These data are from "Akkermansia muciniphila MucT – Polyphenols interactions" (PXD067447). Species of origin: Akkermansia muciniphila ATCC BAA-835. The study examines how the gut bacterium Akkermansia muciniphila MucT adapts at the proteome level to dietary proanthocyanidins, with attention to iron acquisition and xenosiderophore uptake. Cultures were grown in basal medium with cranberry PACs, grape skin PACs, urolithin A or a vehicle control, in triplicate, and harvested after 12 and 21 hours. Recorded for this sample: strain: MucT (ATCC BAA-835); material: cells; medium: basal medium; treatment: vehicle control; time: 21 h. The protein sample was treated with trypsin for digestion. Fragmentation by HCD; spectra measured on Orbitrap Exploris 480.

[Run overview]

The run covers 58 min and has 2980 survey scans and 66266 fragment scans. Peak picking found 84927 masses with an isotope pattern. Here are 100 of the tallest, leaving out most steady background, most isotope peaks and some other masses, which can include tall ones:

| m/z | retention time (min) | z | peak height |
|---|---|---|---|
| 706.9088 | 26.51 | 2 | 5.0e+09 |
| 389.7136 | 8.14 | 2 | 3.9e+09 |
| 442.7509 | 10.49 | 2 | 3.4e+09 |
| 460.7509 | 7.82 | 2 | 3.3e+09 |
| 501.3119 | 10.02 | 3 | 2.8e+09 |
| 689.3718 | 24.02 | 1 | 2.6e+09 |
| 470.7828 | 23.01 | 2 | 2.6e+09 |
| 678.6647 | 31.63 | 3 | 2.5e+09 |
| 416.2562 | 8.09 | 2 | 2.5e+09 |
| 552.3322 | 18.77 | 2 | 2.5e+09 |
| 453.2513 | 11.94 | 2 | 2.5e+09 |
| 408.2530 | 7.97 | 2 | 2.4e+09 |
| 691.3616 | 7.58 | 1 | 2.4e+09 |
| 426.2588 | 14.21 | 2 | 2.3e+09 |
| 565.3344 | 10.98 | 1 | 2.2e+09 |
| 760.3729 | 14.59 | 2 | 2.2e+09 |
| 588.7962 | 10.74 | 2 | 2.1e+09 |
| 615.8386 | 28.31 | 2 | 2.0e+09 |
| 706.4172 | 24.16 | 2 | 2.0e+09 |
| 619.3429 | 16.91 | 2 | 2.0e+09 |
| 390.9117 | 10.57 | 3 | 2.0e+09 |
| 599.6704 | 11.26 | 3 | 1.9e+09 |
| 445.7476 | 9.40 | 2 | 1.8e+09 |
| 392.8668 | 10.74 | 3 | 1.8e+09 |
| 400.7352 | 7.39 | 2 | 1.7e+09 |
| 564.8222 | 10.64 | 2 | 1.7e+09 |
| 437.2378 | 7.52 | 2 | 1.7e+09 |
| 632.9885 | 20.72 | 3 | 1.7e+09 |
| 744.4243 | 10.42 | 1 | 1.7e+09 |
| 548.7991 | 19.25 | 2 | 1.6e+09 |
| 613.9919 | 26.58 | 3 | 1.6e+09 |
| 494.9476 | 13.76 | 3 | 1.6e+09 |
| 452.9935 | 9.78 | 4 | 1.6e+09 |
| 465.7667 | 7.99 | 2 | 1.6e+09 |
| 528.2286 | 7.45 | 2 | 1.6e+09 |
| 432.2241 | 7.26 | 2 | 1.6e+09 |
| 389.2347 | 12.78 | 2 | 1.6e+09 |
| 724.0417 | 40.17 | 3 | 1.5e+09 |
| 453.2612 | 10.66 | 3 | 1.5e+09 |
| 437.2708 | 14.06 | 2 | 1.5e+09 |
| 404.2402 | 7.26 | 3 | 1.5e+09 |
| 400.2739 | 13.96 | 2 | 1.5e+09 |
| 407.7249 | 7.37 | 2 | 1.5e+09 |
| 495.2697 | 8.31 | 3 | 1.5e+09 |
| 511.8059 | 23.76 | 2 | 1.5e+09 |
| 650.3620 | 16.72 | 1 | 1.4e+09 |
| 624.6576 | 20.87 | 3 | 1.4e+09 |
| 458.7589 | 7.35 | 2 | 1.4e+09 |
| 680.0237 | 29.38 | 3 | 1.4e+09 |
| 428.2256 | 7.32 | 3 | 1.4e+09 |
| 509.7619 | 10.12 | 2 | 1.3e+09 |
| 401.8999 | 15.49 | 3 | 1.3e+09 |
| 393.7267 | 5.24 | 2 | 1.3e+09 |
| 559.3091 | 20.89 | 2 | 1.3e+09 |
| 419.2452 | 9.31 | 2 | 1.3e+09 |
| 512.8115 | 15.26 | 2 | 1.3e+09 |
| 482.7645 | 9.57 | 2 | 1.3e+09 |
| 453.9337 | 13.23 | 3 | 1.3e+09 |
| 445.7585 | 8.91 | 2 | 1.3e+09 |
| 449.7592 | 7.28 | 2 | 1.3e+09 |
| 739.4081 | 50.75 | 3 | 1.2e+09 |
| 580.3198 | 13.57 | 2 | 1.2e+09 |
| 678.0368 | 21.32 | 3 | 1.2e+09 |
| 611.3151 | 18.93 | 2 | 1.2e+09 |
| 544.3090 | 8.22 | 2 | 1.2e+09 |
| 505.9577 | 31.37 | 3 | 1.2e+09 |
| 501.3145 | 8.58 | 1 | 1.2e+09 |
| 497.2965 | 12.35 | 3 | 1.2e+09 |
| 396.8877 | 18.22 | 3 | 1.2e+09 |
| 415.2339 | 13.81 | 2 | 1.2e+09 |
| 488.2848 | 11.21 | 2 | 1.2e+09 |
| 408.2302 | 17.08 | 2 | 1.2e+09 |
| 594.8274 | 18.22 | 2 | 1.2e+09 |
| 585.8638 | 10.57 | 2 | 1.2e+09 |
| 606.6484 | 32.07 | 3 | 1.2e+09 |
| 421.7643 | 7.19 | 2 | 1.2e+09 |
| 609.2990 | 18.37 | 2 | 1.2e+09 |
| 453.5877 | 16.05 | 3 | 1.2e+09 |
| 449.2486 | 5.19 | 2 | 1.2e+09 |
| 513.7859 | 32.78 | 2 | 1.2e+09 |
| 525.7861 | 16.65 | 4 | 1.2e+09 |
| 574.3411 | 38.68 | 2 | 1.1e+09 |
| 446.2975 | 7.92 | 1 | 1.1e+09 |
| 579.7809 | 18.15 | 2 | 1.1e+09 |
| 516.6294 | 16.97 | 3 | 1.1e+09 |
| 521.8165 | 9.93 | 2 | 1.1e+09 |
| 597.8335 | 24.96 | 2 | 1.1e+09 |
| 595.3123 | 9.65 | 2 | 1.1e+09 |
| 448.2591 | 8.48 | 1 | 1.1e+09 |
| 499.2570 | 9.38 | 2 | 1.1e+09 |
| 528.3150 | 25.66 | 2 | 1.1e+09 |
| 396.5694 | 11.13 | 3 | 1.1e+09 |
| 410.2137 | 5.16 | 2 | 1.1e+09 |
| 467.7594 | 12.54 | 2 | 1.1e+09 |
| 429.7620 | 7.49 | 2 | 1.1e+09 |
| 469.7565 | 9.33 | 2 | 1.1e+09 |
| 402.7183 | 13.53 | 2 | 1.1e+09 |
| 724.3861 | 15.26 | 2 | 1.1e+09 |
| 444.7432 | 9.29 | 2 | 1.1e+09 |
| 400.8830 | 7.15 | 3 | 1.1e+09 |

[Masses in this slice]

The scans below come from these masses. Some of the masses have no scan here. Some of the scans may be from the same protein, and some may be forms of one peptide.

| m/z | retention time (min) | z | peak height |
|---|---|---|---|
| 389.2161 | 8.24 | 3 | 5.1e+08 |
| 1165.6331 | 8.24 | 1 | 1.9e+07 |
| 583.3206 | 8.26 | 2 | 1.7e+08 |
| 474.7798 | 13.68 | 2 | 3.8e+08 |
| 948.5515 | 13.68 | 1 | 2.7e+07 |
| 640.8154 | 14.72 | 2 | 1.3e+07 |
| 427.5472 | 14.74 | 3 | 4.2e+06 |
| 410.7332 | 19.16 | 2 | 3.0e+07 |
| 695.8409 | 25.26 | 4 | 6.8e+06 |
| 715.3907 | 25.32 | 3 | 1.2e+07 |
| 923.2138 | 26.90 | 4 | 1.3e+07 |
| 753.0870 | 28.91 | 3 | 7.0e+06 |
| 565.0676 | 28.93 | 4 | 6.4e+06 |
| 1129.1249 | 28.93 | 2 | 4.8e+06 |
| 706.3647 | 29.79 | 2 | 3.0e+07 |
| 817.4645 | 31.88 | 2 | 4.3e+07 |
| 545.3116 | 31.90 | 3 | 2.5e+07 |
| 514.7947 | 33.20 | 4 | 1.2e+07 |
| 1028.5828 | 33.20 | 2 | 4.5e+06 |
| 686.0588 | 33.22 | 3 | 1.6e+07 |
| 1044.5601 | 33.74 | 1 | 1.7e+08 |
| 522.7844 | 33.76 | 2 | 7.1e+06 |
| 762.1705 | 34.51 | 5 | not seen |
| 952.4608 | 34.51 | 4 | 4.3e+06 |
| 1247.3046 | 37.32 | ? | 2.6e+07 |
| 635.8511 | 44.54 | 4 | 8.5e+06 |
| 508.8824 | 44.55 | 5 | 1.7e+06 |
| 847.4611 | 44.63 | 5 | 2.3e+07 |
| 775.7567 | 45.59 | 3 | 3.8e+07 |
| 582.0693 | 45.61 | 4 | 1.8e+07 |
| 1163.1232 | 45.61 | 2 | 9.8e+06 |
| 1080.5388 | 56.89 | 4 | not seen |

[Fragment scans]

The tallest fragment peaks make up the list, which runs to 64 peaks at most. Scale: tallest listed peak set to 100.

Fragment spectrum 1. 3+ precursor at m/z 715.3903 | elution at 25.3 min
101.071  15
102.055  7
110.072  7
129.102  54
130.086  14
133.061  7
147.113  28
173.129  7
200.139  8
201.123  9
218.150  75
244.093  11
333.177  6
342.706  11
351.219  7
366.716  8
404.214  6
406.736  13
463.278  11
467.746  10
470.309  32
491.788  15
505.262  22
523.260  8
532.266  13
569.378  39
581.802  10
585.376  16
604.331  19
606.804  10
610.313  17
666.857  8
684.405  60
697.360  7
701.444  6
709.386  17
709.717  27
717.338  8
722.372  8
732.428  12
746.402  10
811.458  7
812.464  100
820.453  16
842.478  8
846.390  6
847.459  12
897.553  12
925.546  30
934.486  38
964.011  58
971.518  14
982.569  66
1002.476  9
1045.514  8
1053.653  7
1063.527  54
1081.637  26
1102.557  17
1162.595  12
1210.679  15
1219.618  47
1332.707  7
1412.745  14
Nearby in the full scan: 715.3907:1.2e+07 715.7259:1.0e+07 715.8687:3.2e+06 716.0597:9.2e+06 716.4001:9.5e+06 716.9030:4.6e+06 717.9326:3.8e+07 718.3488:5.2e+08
Peptide candidates:
#1 TRALLEQLQDSGAEISIATK (prob. 55%)
#2 TRALLEQLQDSGAEISITAK (prob. 5%)
The peaks leave doubt about the order of one residue pair.
Protein: Radical SAM mobile pair protein B (CXT95_05080, A0AAX0WM69), if the peptide is right
Peak annotations under the best match: 101.071: immonium Q, 102.055: immonium E, 129.102: y1-H2O, 130.086: y1-NH3, 147.113: y1, 342.706: b6++, 406.736: b7++, 463.278: b8++, 610.313: y12++, 666.857: y13++, 684.405: b6, 709.386: parent-H2O+++, 709.717: parent-NH3+++, 722.372: y14-NH3++, 812.464: b7, 897.553: a8, 925.546: b8, 1219.618: y12, 1332.707: y13
Likely co-fragmented peptide: SLQMEEQPVTLR (2+, m/z 715.87): 201.123: b2, 585.376: y5, 842.478: y7, 971.518: y8, 1102.557: y9

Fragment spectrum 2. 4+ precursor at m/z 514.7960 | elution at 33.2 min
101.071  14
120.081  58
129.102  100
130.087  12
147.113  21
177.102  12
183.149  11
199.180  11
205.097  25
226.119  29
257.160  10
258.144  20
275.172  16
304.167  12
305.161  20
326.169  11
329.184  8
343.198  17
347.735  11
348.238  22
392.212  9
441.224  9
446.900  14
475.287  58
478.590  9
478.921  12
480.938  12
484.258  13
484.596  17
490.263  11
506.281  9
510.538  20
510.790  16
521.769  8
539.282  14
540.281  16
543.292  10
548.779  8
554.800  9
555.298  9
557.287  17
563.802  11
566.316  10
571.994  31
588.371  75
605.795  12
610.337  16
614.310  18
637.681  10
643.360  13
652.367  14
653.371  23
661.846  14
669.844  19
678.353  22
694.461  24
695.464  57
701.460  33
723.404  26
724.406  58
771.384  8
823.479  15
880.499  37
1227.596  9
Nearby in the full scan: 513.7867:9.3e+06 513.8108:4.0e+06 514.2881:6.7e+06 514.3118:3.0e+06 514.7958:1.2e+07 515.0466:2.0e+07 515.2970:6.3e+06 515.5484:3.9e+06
Peptide candidates:
#1 KVDWRDELANKLISIQK (prob. 99%)
Protein: Cycloartenol synthase-like protein (Amuc_0525, B2UNZ3)
Peak annotations: 101.071: immonium Q, 129.102: y1-H2O, 130.087: y1-NH3, 147.113: y1, 257.160: y2-H2O, 258.144: y2-NH3, 275.172: y2, 326.169: b3-NH3, 329.184: internal SIQ, 343.198: b3, 475.287: y4, 490.263: b12+++, 510.538: parent-NH3++++, 510.790: parent-NH3++++ M+1, 521.769: b8++, 548.779: b9-NH3++, 557.287: b9++, 571.994: y14+++, 588.371: y5, 605.795: b10-NH3++, 610.337: y15+++, 614.310: b10++, 643.360: y16+++, 669.844: b11-NH3++, 678.353: b11++, 701.460: y6
Likely co-fragmented peptide: FGVALFGSTK (2+, m/z 513.79): 205.097: b2, 304.167: b3, 392.212: y4, 539.282: y5, 652.367: y6, 723.404: y7

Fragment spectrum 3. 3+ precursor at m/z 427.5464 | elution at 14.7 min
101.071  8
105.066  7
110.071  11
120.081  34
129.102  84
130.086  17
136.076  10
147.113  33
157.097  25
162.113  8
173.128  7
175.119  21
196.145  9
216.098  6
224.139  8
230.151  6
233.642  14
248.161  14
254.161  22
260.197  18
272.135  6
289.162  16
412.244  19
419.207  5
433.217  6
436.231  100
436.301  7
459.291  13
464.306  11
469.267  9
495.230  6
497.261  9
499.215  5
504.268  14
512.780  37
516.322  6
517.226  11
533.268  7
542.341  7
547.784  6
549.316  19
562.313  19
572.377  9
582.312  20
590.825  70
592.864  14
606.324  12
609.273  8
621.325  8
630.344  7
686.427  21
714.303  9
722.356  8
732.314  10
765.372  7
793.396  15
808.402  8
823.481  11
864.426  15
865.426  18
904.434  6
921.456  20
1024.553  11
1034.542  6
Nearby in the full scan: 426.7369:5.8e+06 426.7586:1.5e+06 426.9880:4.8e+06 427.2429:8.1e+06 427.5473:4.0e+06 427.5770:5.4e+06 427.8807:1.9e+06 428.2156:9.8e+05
Peptide candidates:
#1 SQKEDGSIFNR (prob. 99%)
Protein: Cycloartenol synthase-like protein (Amuc_0525, B2UNZ3)
Peak annotations: 101.071: immonium Q, 120.081: immonium F, 175.119: y1, 216.098: b2, 272.135: y2-NH3, 289.162: y2, 419.207: y3-NH3, 436.231: y3, 533.268: y9++, 549.316: y4, 714.303: b7-H2O, 732.314: b7, 808.402: y7
Likely co-fragmented peptide: VGVSNHNLAQIK (3+, m/z 427.24): 147.113: y1, 157.097: b2, 260.197: y2, 459.291: y4, 572.377: y5, 823.481: y7, 1024.553: y9

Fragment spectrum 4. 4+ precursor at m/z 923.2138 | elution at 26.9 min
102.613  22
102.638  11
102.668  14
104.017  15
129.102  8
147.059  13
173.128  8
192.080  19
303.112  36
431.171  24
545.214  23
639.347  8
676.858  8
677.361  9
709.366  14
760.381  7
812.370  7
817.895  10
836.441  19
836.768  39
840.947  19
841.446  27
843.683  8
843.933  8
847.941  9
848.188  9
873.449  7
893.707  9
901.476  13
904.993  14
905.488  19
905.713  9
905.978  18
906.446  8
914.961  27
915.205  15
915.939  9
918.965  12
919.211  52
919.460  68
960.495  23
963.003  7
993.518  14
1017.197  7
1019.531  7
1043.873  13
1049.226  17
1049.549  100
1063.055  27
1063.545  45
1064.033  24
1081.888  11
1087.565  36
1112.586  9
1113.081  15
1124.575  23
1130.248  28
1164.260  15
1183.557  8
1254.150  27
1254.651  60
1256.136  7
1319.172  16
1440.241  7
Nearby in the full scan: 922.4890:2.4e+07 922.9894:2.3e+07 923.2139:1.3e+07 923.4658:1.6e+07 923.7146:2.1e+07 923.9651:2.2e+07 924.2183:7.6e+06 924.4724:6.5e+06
Peptide candidates:
#1 C(pam)QQNPAVNKEPWVSNDKSQLGGFVYRPGVSSAR (prob. 40%)
Protein: Cycloartenol synthase-like protein (Amuc_0525, B2UNZ3), if the peptide is right
Peak annotations: 147.059: a1, 303.112: b2, 431.171: b3, 545.214: b4, 639.347: y12-H2O++, 676.858: y13++, 677.361: y13++ M+1, 812.370: b7, 817.895: b14-H2O++, 836.441: y23+++, 836.768: y23+++ M+1, 840.947: y16++, 841.446: y16++ M+1, 904.993: y17++, 905.488: y17++ M+1, 918.965: parent-NH3++++, 1019.531: y19++, 1049.226: y29+++, 1063.055: y20++, 1112.586: y21++, 1113.081: y21++ M+1, 1183.557: b10, 1254.150: y23++, 1254.651: y23++ M+1

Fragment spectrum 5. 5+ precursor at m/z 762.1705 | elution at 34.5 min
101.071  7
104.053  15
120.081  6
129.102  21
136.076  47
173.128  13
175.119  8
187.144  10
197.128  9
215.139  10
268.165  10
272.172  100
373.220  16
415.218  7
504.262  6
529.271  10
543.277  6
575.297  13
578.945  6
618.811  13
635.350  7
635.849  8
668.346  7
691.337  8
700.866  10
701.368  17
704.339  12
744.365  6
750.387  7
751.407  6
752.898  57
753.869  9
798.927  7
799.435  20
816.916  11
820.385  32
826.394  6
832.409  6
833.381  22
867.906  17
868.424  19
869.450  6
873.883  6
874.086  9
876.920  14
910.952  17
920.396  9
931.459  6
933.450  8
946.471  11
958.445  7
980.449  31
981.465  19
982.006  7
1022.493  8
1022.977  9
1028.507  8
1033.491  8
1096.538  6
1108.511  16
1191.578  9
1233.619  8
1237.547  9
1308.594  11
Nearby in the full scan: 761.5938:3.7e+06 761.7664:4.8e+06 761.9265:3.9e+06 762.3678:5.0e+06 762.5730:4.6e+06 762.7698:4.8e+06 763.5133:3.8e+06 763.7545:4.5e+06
Peptide candidates:
#1 SAAFDKAEPPKAYGSMTYAGMQSLIYANVDKNDPR (prob. 90%)
Protein: Cycloartenol synthase-like protein (Amuc_0525, B2UNZ3)
Peak annotations: 101.071: immonium Q, 104.053: immonium M, 120.081: immonium F, 136.076: immonium Y, 175.119: y1, 272.172: y2, 691.337: b7, 700.866: y12-NH3++, 744.365: y6, 752.898: y13++, 816.916: y14++, 820.385: b8, 826.394: b16++, 867.906: b17-H2O++, 876.920: b17++, 910.952: y16++, 946.471: y17++, 958.445: b18++, 1028.507: y9, 1191.578: y10
Likely co-fragmented peptide: LTAEQFEEAMTPR (2+, m/z 761.86): 215.139: b2, 373.220: y3, 415.218: b4, 504.262: y4, 543.277: b5, 575.297: y5, 704.339: y6, 833.381: y7, 980.449: y8, 1108.511: y9, 1237.547: y10, 1308.594: y11

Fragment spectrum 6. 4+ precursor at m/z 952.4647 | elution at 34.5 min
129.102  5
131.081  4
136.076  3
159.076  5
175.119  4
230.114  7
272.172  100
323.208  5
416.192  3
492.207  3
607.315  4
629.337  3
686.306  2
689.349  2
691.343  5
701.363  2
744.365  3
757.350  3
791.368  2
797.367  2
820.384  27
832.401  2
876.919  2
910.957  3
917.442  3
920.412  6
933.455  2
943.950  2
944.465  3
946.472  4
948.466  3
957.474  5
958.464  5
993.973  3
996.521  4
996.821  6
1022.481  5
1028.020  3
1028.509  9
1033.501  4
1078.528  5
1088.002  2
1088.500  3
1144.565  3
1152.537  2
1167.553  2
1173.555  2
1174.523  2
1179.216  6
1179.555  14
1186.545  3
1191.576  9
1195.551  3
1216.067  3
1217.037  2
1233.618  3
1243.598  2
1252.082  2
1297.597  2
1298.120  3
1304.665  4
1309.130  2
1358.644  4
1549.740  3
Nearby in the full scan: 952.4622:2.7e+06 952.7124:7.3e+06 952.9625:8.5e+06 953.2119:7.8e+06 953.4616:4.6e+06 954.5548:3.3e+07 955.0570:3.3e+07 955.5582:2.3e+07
Same neutral mass as scan 5, in a different charge state and at about the same time. Shared peaks include scan 5's b17++, y1, y2, y6, y9, y10, y16++ and y17++.
Peptide candidates:
#1 SAAFDKAEPPKAYGSMTYAGMQSLIYANVDKNDPR (prob. 99%)
Protein: Cycloartenol synthase-like protein (Amuc_0525, B2UNZ3)
Peak annotations: 131.081: a2, 136.076: immonium Y, 159.076: b2, 175.119: y1, 230.114: b3, 272.172: y2, 323.208: internal PPK, 492.207: b5, 607.315: b12++, 629.337: y5, 691.343: b7, 744.365: y6, 797.367: b23+++, 820.384: b8, 876.919: b17++, 910.957: y16++, 917.442: b9, 946.472: y17++, 957.474: y8, 993.973: b19++, 1022.481: b20++, 1028.509: y9, 1078.528: y19++, 1088.002: b21++, 1088.500: b21++ M+1, 1173.555: y10-H2O, 1179.216: b33+++, 1179.555: b33+++ M+1, 1186.545: b23-H2O++, 1191.576: y10, 1195.551: b23++, 1216.067: y22++, 1252.082: b24++, 1297.597: y23++, 1304.665: y11, 1549.740: y28-H2O++

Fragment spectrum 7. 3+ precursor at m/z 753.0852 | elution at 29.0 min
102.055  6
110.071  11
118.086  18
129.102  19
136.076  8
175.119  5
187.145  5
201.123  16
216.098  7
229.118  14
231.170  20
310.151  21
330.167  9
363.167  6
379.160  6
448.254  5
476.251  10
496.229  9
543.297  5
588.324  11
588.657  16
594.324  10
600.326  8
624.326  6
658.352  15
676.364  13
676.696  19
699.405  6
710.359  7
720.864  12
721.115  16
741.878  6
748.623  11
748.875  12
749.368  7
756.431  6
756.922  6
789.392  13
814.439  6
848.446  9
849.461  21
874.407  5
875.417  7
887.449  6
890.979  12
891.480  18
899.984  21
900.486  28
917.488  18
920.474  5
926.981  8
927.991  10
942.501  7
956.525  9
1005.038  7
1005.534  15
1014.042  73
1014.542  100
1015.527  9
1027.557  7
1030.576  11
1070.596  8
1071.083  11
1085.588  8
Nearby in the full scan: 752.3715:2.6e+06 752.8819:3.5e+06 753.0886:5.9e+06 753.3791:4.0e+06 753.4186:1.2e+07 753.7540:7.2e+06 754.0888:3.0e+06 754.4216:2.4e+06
Peptide candidates:
#1 TAHWKKAYVKLANGETLDLV (prob. 99%)
Protein: Large ribosomal subunit protein uL23 (rplW, B2UMT8)
Peak annotations: 102.055: immonium E, 110.071: immonium H, 118.086: y1, 136.076: immonium Y, 231.170: y2, 310.151: b3, 330.167: internal TLD, 496.229: b4, 543.297: b9++, 624.326: b5, 699.405: b12++, 756.431: b13++, 849.461: b15++, 890.979: b16-H2O++, 891.480: b16-H2O++ M+1, 899.984: b16++, 900.486: b16++ M+1, 956.525: b17++, 1005.038: b18-H2O++, 1005.534: b18-NH3++, 1014.042: b18++, 1014.542: b18++ M+1, 1085.588: b9

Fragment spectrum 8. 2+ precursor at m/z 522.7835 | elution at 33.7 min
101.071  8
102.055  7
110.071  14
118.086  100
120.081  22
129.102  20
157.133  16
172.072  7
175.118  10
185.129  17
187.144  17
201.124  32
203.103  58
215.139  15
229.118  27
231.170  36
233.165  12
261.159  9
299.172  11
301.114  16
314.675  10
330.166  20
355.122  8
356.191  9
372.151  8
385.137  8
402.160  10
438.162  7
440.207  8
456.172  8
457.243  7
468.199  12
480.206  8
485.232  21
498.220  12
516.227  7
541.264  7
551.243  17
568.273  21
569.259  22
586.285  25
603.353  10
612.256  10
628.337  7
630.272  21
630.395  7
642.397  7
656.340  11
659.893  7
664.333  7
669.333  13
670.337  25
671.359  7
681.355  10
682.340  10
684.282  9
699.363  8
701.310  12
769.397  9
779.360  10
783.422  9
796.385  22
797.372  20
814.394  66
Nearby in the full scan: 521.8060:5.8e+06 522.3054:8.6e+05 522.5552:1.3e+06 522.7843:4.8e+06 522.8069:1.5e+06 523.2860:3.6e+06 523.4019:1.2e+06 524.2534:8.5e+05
Peptide candidates:
#1 LANGETLDLV (prob. 99%)
Protein: Large ribosomal subunit protein uL23 (rplW, B2UMT8)
Peak annotations: 102.055: immonium E, 118.086: y1, 157.133: a2, 172.072: internal NG, 185.129: b2, 187.144: internal TL-CO, 201.124: internal LD-CO, 215.139: internal TL, 229.118: internal LD, 231.170: y2, 299.172: b3, 301.114: internal NGE, 330.166: internal TLD, 356.191: b4, 372.151: internal ANGE, 402.160: internal NGET, 457.243: a5, 485.232: b5, 568.273: b6-H2O, 569.259: b6-NH3, 586.285: b6, 671.359: y6-H2O, 681.355: b7-H2O, 682.340: b7-NH3, 699.363: b7, 796.385: b8-H2O, 797.372: b8-NH3, 814.394: b8

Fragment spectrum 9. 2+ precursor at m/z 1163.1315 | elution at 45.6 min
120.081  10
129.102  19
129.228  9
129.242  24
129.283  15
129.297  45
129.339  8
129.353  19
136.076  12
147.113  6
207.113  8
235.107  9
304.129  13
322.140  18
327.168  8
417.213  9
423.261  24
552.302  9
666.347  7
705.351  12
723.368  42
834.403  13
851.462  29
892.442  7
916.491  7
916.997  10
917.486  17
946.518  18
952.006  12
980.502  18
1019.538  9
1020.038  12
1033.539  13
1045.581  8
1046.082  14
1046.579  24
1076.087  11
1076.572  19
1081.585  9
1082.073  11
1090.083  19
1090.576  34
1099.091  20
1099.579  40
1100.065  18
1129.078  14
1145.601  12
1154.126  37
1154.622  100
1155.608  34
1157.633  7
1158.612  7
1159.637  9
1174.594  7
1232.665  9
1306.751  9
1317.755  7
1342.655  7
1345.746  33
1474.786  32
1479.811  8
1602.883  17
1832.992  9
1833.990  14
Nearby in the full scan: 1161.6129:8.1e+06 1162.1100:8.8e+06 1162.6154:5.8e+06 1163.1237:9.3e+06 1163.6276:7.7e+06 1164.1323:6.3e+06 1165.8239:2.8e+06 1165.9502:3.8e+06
Peptide candidates:
#1 YASISQEILRAIEKGNEYLK (prob. 99%)
Protein: Cycloartenol synthase-like protein (Amuc_0525, B2UNZ3)
Peak annotations: 129.102: y1-H2O, 136.076: immonium Y, 147.113: y1, 207.113: a2, 235.107: b2, 304.129: b3-H2O, 322.140: b3, 417.213: b4-H2O, 423.261: y3, 552.302: y4, 666.347: y5, 705.351: y6-H2O, 723.368: y6, 851.462: y7, 892.442: b8, 952.006: b17++, 980.502: y8, 1033.539: b18++, 1046.082: y18++, 1046.579: y18++ M+1, 1076.572: y9-NH3, 1081.585: y19++, 1090.083: b19++, 1090.576: b19++ M+1, 1154.126: parent-H2O++, 1154.622: parent-NH3++, 1232.665: b11, 1317.755: a12, 1345.746: b12, 1474.786: b13, 1602.883: b14

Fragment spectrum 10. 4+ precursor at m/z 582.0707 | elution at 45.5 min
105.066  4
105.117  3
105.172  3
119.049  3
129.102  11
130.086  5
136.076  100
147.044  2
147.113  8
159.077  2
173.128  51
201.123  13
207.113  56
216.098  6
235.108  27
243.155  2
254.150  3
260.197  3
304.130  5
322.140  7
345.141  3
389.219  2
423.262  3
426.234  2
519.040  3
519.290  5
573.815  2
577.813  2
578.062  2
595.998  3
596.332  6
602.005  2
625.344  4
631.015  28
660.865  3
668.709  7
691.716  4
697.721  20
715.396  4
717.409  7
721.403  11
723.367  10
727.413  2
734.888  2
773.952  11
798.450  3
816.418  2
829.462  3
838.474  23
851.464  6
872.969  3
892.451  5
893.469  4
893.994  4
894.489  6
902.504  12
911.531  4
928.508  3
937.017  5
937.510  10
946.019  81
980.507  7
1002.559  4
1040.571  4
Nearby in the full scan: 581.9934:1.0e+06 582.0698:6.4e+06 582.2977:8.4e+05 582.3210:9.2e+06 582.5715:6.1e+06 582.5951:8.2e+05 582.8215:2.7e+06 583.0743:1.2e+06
Same neutral mass as scan 9, at another charge and at about the same time. The peaks in common include scan 9's b2, b3, y1, y3, y6, y7 and y8.
Peptide candidates:
#1 YASISQEILRAIEKGNEYLK (prob. 99%)
Protein: Cycloartenol synthase-like protein (Amuc_0525, B2UNZ3)
Peak annotations: 129.102: y1-H2O, 130.086: y1-NH3, 136.076: immonium Y, 147.113: y1, 159.077: internal AS, 173.128: internal SI-CO, 201.123: internal SI, 207.113: a2, 216.098: internal SQ, 235.108: b2, 260.197: y2, 304.130: b3-H2O, 322.140: b3, 345.141: internal SQE, 423.262: y3, 426.234: y7++, 573.815: y10-H2O++, 577.813: parent-NH3++++, 578.062: parent-NH3++++ M+1, 602.005: y15+++, 631.015: y16+++, 660.865: y11++, 668.709: y17+++, 697.721: y18+++, 717.409: y12++, 721.403: y19+++, 723.367: y6, 773.952: y13++, 829.462: y14-H2O++, 838.474: y14++, 851.464: y7, 893.994: y15-NH3++, 894.489: y15-NH3++ M+1, 902.504: y15++, 937.017: y16-H2O++, 937.510: y16-NH3++, 946.019: y16++, 980.507: y8, 1002.559: y17++

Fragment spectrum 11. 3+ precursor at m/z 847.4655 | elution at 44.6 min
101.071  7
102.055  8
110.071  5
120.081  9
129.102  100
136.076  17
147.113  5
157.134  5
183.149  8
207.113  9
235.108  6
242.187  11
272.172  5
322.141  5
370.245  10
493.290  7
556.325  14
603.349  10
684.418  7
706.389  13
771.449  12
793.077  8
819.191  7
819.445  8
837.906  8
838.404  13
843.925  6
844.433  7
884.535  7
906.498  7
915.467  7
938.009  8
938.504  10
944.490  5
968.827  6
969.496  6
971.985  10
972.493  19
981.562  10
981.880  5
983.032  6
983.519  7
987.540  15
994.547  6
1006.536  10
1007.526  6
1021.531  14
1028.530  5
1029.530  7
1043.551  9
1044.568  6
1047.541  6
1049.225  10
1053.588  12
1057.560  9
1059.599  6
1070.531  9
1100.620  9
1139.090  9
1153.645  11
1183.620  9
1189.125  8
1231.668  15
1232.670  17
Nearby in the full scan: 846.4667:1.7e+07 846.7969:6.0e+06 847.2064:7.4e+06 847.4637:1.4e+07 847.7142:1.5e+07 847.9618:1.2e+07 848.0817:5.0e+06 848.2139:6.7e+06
Relative to scan 10, the neutral mass is about 215.12 Da heavier. Recurring here: scan 10's b2, b3 and y1. Moved by the same mass, divided by the ion's charge: scan 10's y6 to 938.504 (y8 here), y16++ to 1053.588 (y18++ here).
Peptide candidates:
#1 YASISQEILRAIEKGNEYLKSK (prob. 90%)
Protein: Cycloartenol synthase-like protein (Amuc_0525, B2UNZ3)
Peak annotations: 101.071: immonium Q, 102.055: immonium E, 129.102: y1-H2O, 136.076: immonium Y, 147.113: y1, 207.113: a2, 235.108: b2, 322.141: b3, 938.504: y8, 1053.588: y18++, 1153.645: y20++, 1189.125: b21-NH3++, 1232.670: b11
Likely co-fragmented peptide: IKQINEALAKYGIGSIEEAEQLCLSKGINPR (4+, m/z 847.21): 242.187: b2, 272.172: y2, 370.245: b3, 556.325: y5, 684.418: y6, 771.449: y7, 884.535: y8, 987.540: y9

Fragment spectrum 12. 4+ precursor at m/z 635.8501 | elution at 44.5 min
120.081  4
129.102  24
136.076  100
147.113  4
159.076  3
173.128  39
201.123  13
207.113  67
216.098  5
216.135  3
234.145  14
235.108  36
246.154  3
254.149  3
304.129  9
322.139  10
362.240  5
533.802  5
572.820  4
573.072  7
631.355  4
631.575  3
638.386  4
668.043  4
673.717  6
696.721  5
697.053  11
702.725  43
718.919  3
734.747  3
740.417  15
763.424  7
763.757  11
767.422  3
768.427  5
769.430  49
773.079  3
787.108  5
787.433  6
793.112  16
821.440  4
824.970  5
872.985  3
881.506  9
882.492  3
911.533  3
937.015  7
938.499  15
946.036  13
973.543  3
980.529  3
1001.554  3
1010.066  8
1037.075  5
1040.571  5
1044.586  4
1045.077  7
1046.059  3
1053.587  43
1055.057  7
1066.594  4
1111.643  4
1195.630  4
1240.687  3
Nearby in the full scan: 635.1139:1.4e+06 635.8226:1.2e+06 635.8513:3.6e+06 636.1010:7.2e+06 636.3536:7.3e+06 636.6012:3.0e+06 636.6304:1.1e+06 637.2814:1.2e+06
The same neutral mass as scan 11, at another charge and at about the same time. The peaks in common include scan 11's b2, b3, y1, y8 and y18++.
Peptide candidates:
#1 YASISQEILRAIEKGNEYLKSK (prob. 99%)
Protein: Cycloartenol synthase-like protein (Amuc_0525, B2UNZ3)
Peak annotations: 129.102: y1-H2O, 136.076: immonium Y, 147.113: y1, 159.076: internal AS, 173.128: internal SI-CO, 201.123: internal SI, 207.113: a2, 216.098: internal SQ, 216.135: y2-H2O, 234.145: y2, 235.108: b2, 304.129: b3-H2O, 322.139: b3, 362.240: y3, 533.802: y9++, 638.386: y5, 673.717: y17+++, 702.725: y18+++, 740.417: y19+++, 767.422: y6, 768.427: y13++, 769.430: y20+++, 793.112: y21+++, 824.970: y14++, 881.506: y15++, 938.499: y8, 946.036: y16++, 1001.554: y17-NH3++, 1010.066: y17++, 1044.586: y18-H2O++, 1045.077: y18-NH3++, 1053.587: y18++, 1066.594: y9, 1195.630: y10

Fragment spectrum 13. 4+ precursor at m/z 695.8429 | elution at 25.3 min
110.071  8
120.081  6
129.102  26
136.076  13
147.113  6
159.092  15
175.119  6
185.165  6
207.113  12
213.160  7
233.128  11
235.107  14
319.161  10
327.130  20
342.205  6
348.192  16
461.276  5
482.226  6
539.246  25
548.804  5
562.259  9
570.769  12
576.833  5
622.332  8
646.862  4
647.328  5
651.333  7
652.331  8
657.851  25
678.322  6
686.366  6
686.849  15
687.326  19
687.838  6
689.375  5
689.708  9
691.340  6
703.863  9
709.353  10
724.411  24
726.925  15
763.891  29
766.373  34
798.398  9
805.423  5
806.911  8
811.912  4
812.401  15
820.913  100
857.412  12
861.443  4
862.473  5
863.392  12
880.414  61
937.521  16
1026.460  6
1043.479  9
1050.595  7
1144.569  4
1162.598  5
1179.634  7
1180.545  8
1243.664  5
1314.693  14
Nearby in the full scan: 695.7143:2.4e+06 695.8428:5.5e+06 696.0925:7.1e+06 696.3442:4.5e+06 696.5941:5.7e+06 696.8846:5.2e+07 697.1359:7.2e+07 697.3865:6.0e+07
Peptide candidates:
#1 AYLIKQQNHFAPDNPYNGGIGYGDK (prob. 99%)
Protein: Cycloartenol synthase-like protein (Amuc_0525, B2UNZ3)
Peak annotations: 110.071: immonium H, 120.081: immonium F, 129.102: y1-H2O, 136.076: immonium Y, 147.113: y1, 207.113: a2, 235.107: b2, 319.161: y3, 327.130: internal PDN, 348.192: b3, 461.276: b4, 482.226: y4, 539.246: y5, 548.804: b9++, 562.259: y11-NH3++, 570.769: y11++, 622.332: b10++, 652.331: y6, 657.851: b11++, 691.340: b18+++, 709.353: y7, 763.891: b13++, 766.373: y8, 811.912: b14-H2O++, 812.401: b14-NH3++, 820.913: b14++, 863.392: y9-NH3, 880.414: y9, 1026.460: y10-NH3, 1043.479: y10, 1243.664: b10, 1314.693: b11

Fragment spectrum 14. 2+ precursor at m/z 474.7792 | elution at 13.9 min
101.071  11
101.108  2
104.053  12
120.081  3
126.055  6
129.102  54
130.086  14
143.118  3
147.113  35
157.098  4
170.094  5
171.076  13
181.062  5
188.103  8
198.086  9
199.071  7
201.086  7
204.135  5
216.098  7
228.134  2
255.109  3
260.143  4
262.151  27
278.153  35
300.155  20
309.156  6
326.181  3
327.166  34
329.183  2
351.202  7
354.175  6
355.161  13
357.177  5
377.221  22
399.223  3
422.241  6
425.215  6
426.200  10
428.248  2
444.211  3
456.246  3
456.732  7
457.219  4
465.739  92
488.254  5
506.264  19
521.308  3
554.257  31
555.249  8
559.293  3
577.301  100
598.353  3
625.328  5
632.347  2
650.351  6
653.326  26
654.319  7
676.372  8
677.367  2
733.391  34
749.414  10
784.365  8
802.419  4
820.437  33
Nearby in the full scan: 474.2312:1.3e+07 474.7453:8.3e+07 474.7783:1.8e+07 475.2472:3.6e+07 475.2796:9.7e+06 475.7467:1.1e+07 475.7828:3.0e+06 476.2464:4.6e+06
Peptide candidates:
#1 KAVEVAFGK (prob. 90%)
Protein: Large ribosomal subunit protein uL23 (rplW, B2UMT8)
Peak annotations: 101.108: a1, 120.081: immonium F, 129.102: y1-H2O, 130.086: y1-NH3, 147.113: y1, 204.135: y2, 351.202: y3, 422.241: y4, 428.248: b4, 521.308: y5, 598.353: b6, 632.347: y6-H2O, 650.351: y6, 749.414: y7

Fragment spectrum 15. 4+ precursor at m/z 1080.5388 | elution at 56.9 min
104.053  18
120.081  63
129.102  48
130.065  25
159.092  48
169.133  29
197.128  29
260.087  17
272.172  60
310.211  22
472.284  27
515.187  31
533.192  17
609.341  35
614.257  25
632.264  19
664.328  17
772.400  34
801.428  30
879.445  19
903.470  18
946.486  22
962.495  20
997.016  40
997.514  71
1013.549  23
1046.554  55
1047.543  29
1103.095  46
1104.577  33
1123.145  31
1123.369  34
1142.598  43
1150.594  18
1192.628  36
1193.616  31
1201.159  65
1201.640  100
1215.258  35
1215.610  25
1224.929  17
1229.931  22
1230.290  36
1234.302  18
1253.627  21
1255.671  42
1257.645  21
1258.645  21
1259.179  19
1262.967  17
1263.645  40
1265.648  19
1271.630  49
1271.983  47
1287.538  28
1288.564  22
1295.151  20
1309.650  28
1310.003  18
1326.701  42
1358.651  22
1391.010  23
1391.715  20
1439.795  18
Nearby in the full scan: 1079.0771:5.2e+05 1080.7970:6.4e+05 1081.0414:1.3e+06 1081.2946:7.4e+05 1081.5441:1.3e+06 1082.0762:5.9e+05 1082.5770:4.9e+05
Peptide candidates:
#1 SDGSWVNTNNRWWEADPVLVTSYCVLALEQLYHSIPR (prob. 90%)
Protein: Cycloartenol synthase-like protein (Amuc_0525, B2UNZ3)
Peak annotations: 159.092: immonium W, 260.087: b3, 272.172: y2, 310.211: internal PVL, 472.284: y4, 515.187: b5-H2O, 533.192: b5, 609.341: y5, 614.257: b6-H2O, 632.264: b6, 772.400: y6, 946.486: y16++, 997.016: y17++, 997.514: y17++ M+1, 1013.549: y8, 1046.554: y18++, 1103.095: y19++, 1142.598: y9, 1192.628: y21-NH3++, 1201.159: y21++, 1229.931: y31+++, 1255.671: y10, 1258.645: y22++, 1262.967: y32+++, 1326.701: y11, 1439.795: y12

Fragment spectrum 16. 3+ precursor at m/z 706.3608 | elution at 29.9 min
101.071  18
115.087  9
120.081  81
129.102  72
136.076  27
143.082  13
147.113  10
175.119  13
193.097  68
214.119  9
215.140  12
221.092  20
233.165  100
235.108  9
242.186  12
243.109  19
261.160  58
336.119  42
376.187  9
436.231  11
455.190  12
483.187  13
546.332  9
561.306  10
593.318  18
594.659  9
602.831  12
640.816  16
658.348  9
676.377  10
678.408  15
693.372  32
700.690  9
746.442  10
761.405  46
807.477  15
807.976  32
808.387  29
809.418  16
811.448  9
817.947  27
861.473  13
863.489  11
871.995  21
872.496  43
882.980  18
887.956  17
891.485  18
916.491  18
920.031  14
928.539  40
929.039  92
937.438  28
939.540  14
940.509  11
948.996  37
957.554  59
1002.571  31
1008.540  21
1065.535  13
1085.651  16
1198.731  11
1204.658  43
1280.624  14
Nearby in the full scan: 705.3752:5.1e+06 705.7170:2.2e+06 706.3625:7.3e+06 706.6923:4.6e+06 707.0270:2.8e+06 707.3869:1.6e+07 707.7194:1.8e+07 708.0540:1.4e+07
Peptide candidates:
#1 GYDFILKSQKEDGSIFNR (prob. 99%)
Protein: Cycloartenol synthase-like protein (Amuc_0525, B2UNZ3)
Peak annotations: 101.071: immonium Q, 120.081: immonium F, 136.076: immonium Y, 175.119: y1, 193.097: a2, 221.092: b2, 336.119: b3, 376.187: internal DFI, 436.231: y3, 455.190: a4, 483.187: b4, 594.659: y15+++, 640.816: y11++, 693.372: y6, 700.690: parent-NH3+++, 761.405: y13++, 817.947: y14++, 891.485: y15++, 937.438: y8, 948.996: y16++, 1065.535: y9, 1280.624: y11

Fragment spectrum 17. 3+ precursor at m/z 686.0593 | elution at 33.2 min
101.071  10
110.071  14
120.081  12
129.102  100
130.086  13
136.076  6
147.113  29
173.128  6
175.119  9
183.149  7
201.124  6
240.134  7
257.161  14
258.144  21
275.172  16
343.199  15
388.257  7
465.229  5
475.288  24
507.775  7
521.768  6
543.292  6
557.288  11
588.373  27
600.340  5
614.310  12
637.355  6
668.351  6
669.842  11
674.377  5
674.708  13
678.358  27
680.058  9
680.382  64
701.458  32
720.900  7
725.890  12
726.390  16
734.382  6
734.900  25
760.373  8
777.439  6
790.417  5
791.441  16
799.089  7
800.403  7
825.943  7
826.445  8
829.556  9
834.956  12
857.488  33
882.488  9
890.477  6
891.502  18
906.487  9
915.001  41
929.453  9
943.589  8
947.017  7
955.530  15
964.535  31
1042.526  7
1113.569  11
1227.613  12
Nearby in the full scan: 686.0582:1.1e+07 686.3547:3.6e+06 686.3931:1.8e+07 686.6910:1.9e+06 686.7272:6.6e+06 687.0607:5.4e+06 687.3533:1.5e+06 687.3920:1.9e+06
The same neutral mass as scan 2, in a different charge state and at about the same time. The peaks in common include that scan's b9++, b10++, b11++, y1, y2, y4, y5 and y6.
Peptide candidates:
#1 KVDWRDELANKLISIQK (prob. 99%)
Protein: Cycloartenol synthase-like protein (Amuc_0525, B2UNZ3)
Peak annotations: 101.071: immonium Q, 129.102: y1-H2O, 130.086: y1-NH3, 147.113: y1, 173.128: internal IS-CO, 201.124: internal IS, 257.161: y2-H2O, 258.144: y2-NH3, 275.172: y2, 343.199: b3, 388.257: y3, 465.229: b7++, 475.288: y4, 521.768: b8++, 557.288: b9++, 588.373: y5, 614.310: b10++, 668.351: b5-NH3, 669.842: b11-NH3++, 678.358: b11++, 680.058: parent-H2O+++, 680.382: parent-NH3+++, 701.458: y6, 725.890: b12-H2O++, 726.390: b12-NH3++, 734.900: b12++, 791.441: b13++, 800.403: b6, 825.943: b14-H2O++, 826.445: b14-NH3++, 829.556: y7, 834.956: b14++, 857.488: y14++, 882.488: b15-H2O++, 891.502: b15++, 906.487: y15-NH3++, 915.001: y15++, 929.453: b7, 943.589: y8, 947.017: b16-NH3++, 955.530: b16++, 964.535: y16++, 1042.526: b8, 1113.569: b9, 1227.613: b10

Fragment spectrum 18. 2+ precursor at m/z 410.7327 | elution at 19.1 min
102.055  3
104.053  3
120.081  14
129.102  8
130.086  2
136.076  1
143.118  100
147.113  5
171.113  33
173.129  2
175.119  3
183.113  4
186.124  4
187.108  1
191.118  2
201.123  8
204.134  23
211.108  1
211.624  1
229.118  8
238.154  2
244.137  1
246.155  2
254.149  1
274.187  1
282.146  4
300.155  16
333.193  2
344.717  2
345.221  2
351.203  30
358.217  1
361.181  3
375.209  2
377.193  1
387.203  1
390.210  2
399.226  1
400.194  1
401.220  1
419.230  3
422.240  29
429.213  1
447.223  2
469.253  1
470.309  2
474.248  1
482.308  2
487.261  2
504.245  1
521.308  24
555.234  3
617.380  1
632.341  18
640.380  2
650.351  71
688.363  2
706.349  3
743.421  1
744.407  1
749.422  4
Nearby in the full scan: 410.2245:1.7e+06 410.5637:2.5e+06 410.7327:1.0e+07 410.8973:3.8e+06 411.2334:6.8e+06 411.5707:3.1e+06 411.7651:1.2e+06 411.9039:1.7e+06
Against scan 14, the neutral mass is about 128.09 Da lighter. Recurring here: that scan's y1, y2, y3, y4, y5, y6 and y7. Moved by the same mass: that scan's b4 to 300.155 (b3 here).
Peptide candidates:
#1 AVEVAFGK (prob. 99%)
Protein: Large ribosomal subunit protein uL23 (rplW, B2UMT8)
Peak annotations: 102.055: immonium E, 120.081: immonium F, 129.102: y1-H2O, 130.086: y1-NH3, 143.118: a2, 147.113: y1, 171.113: b2, 186.124: y2-H2O, 187.108: y2-NH3, 201.123: internal VE-CO, 204.134: y2, 211.108: internal VE-H2O, 211.624: y4++, 229.118: internal VE, 282.146: b3-H2O, 300.155: b3, 333.193: y3-H2O, 351.203: y3, 375.209: y7++, 399.226: b4, 422.240: y4, 447.223: internal EVAF, 521.308: y5, 632.341: y6-H2O, 650.351: y6, 749.422: y7

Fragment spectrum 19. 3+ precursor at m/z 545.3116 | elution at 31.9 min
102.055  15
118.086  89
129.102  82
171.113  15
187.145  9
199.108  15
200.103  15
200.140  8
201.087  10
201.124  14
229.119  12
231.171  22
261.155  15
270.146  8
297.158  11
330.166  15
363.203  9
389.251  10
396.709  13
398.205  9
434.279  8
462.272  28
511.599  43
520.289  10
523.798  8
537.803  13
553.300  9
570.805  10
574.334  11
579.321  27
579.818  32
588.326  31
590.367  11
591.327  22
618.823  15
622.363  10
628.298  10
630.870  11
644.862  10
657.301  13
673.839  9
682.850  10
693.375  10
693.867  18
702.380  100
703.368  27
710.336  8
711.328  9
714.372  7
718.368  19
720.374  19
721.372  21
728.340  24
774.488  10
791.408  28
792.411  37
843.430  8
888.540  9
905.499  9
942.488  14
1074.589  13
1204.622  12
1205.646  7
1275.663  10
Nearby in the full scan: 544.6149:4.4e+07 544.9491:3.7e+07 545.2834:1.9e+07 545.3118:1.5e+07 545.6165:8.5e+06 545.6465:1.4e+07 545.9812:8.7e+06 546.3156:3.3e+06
Relative to scan 8, the neutral mass is about 589.36 Da heavier. Shared peaks include that scan's y1 and y2. Moved by the same mass: that scan's b2 to 774.488 (b7 here), b3 to 888.540 (b8 here), b5 to 1074.589 (b10 here).
Peptide candidates:
#1 KAYVKLANGETLDLV (prob. 99%)
Protein: Large ribosomal subunit protein uL23 (rplW, B2UMT8)
Peak annotations: 102.055: immonium E, 118.086: y1, 200.140: b2, 231.171: y2, 330.166: internal TLD, 363.203: b3, 434.279: a4, 462.272: b4, 537.803: b10++, 579.321: b11-H2O++, 579.818: b11-NH3++, 588.326: b11++, 590.367: b5, 644.862: b12++, 693.375: b13-H2O++, 693.867: b13-NH3++, 702.380: b13++, 774.488: b7, 888.540: b8, 1074.589: b10
Likely co-fragmented peptide: TPAQMGAALAEAMKNK (3+, m/z 544.61): 199.108: b2, 261.155: y2, 270.146: b3, 389.251: y3, 398.205: b4, 520.289: y4, 591.327: y5, 657.301: b7, 720.374: y6, 728.340: b8, 791.408: y7

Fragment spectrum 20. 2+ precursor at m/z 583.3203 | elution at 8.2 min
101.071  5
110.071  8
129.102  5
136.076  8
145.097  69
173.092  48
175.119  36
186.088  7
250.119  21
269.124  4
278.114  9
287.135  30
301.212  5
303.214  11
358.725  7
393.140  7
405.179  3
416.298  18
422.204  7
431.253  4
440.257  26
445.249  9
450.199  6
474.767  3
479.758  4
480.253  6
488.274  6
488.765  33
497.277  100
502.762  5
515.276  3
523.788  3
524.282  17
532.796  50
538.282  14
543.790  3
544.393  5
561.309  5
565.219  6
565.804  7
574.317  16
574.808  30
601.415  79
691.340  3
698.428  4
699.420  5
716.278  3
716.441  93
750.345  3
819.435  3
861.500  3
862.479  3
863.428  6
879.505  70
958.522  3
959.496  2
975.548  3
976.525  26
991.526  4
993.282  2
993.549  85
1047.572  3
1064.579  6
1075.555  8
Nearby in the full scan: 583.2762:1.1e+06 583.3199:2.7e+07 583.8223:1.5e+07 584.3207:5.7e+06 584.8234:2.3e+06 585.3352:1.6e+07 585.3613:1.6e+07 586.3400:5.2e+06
Peptide candidates:
#1 TANYDGKLKR (prob. 99%)
Protein: Large ribosomal subunit protein uL23 (rplW, B2UMT8)
Peak annotations: 136.076: immonium Y, 145.097: a2, 173.092: b2, 175.119: y1, 186.088: internal AN, 250.119: internal NY-CO, 269.124: b3-H2O, 278.114: internal NY, 287.135: b3, 301.212: y5++, 303.214: y2, 358.725: y6++, 393.140: internal NYD, 416.298: y3, 422.204: a4, 431.253: y7-H2O++, 440.257: y7++, 450.199: b4, 488.274: y8-H2O++, 488.765: y8-NH3++, 497.277: y8++, 523.788: y9-H2O++, 524.282: y9-NH3++, 532.796: y9++, 544.393: y4, 565.219: b5, 574.317: parent-H2O++, 574.808: parent-NH3++, 601.415: y5, 698.428: y6-H2O, 699.420: y6-NH3, 716.441: y6, 750.345: b7, 861.500: y7-H2O, 862.479: y7-NH3, 863.428: b8, 879.505: y7, 976.525: y8-NH3, 991.526: b9, 993.549: y8, 1064.579: y9

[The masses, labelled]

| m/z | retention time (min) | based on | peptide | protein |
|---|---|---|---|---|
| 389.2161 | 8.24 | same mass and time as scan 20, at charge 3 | TANYDGKLKR | rplW |
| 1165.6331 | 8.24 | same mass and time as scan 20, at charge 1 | TANYDGKLKR | rplW |
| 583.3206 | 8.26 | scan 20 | TANYDGKLKR | rplW |
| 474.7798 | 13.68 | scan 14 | KAVEVAFGK | rplW |
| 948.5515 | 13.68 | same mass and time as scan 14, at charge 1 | KAVEVAFGK | rplW |
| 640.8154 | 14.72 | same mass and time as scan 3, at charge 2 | SQKEDGSIFNR | Cycloartenol synthase-like protein (B2UNZ3) |
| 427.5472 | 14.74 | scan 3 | SQKEDGSIFNR | Cycloartenol synthase-like protein (B2UNZ3) |
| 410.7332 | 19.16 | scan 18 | AVEVAFGK | rplW |
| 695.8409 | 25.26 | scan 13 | AYLIKQQNHFAPDNPYNGGIGYGDK | Cycloartenol synthase-like protein (B2UNZ3) |
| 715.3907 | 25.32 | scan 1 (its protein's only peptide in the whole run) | TRALLEQLQDSGAEISIATK (uncertain) | Radical SAM mobile pair protein B (A0AAX0WM69), if the peptide is right (rests on one peptide) |
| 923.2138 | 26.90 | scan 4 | C(pam)QQNPAVNKEPWVSNDKSQLGGFVYRPGVSSAR (only a guess) | Cycloartenol synthase-like protein (B2UNZ3), if the peptide is right |
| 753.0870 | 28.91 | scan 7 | TAHWKKAYVKLANGETLDLV | rplW |
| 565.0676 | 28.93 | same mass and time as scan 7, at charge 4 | TAHWKKAYVKLANGETLDLV | rplW |
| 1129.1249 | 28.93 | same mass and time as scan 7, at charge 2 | TAHWKKAYVKLANGETLDLV | rplW |
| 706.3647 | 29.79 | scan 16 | GYDFILKSQKEDGSIFNR | Cycloartenol synthase-like protein (B2UNZ3) |
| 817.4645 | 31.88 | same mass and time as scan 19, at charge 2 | KAYVKLANGETLDLV | rplW |
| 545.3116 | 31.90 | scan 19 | KAYVKLANGETLDLV | rplW |
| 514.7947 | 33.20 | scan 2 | KVDWRDELANKLISIQK | Cycloartenol synthase-like protein (B2UNZ3) |
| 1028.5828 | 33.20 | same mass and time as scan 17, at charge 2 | KVDWRDELANKLISIQK | Cycloartenol synthase-like protein (B2UNZ3) |
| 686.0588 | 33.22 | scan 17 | KVDWRDELANKLISIQK | Cycloartenol synthase-like protein (B2UNZ3) |
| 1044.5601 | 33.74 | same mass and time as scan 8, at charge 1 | LANGETLDLV | rplW |
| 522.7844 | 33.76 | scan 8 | LANGETLDLV | rplW |
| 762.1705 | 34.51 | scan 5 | SAAFDKAEPPKAYGSMTYAGMQSLIYANVDKNDPR | Cycloartenol synthase-like protein (B2UNZ3) |
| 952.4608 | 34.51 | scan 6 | SAAFDKAEPPKAYGSMTYAGMQSLIYANVDKNDPR | Cycloartenol synthase-like protein (B2UNZ3) |
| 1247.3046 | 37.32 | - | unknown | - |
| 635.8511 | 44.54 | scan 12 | YASISQEILRAIEKGNEYLKSK | Cycloartenol synthase-like protein (B2UNZ3) |
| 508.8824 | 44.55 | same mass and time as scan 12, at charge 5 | YASISQEILRAIEKGNEYLKSK | Cycloartenol synthase-like protein (B2UNZ3) |
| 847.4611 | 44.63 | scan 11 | YASISQEILRAIEKGNEYLKSK | Cycloartenol synthase-like protein (B2UNZ3) |
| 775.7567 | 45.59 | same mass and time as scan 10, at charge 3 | YASISQEILRAIEKGNEYLK | Cycloartenol synthase-like protein (B2UNZ3) |
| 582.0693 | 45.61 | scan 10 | YASISQEILRAIEKGNEYLK | Cycloartenol synthase-like protein (B2UNZ3) |
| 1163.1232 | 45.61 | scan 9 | YASISQEILRAIEKGNEYLK | Cycloartenol synthase-like protein (B2UNZ3) |
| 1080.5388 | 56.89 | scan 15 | SDGSWVNTNNRWWEADPVLVTSYCVLALEQLYHSIPR | Cycloartenol synthase-like protein (B2UNZ3) |

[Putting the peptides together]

- Scans 2, 3, 5, 6, 9, 10, 11, 12, 13, 15, 16 and 17: 8 peptides of Cycloartenol synthase-like protein (Amuc_0525, B2UNZ3). These scans cover residues 36-57, 98-115, 146-170, 254-288 and 339-392 of its 392 residues. Scan 4 may belong here too.
- Scans 7, 8, 14, 18, 19 and 20: 6 peptides of Large ribosomal subunit protein uL23 (rplW, B2UMT8). These scans cover residues 42-50, 57-66 and 75-94 of its 94 residues.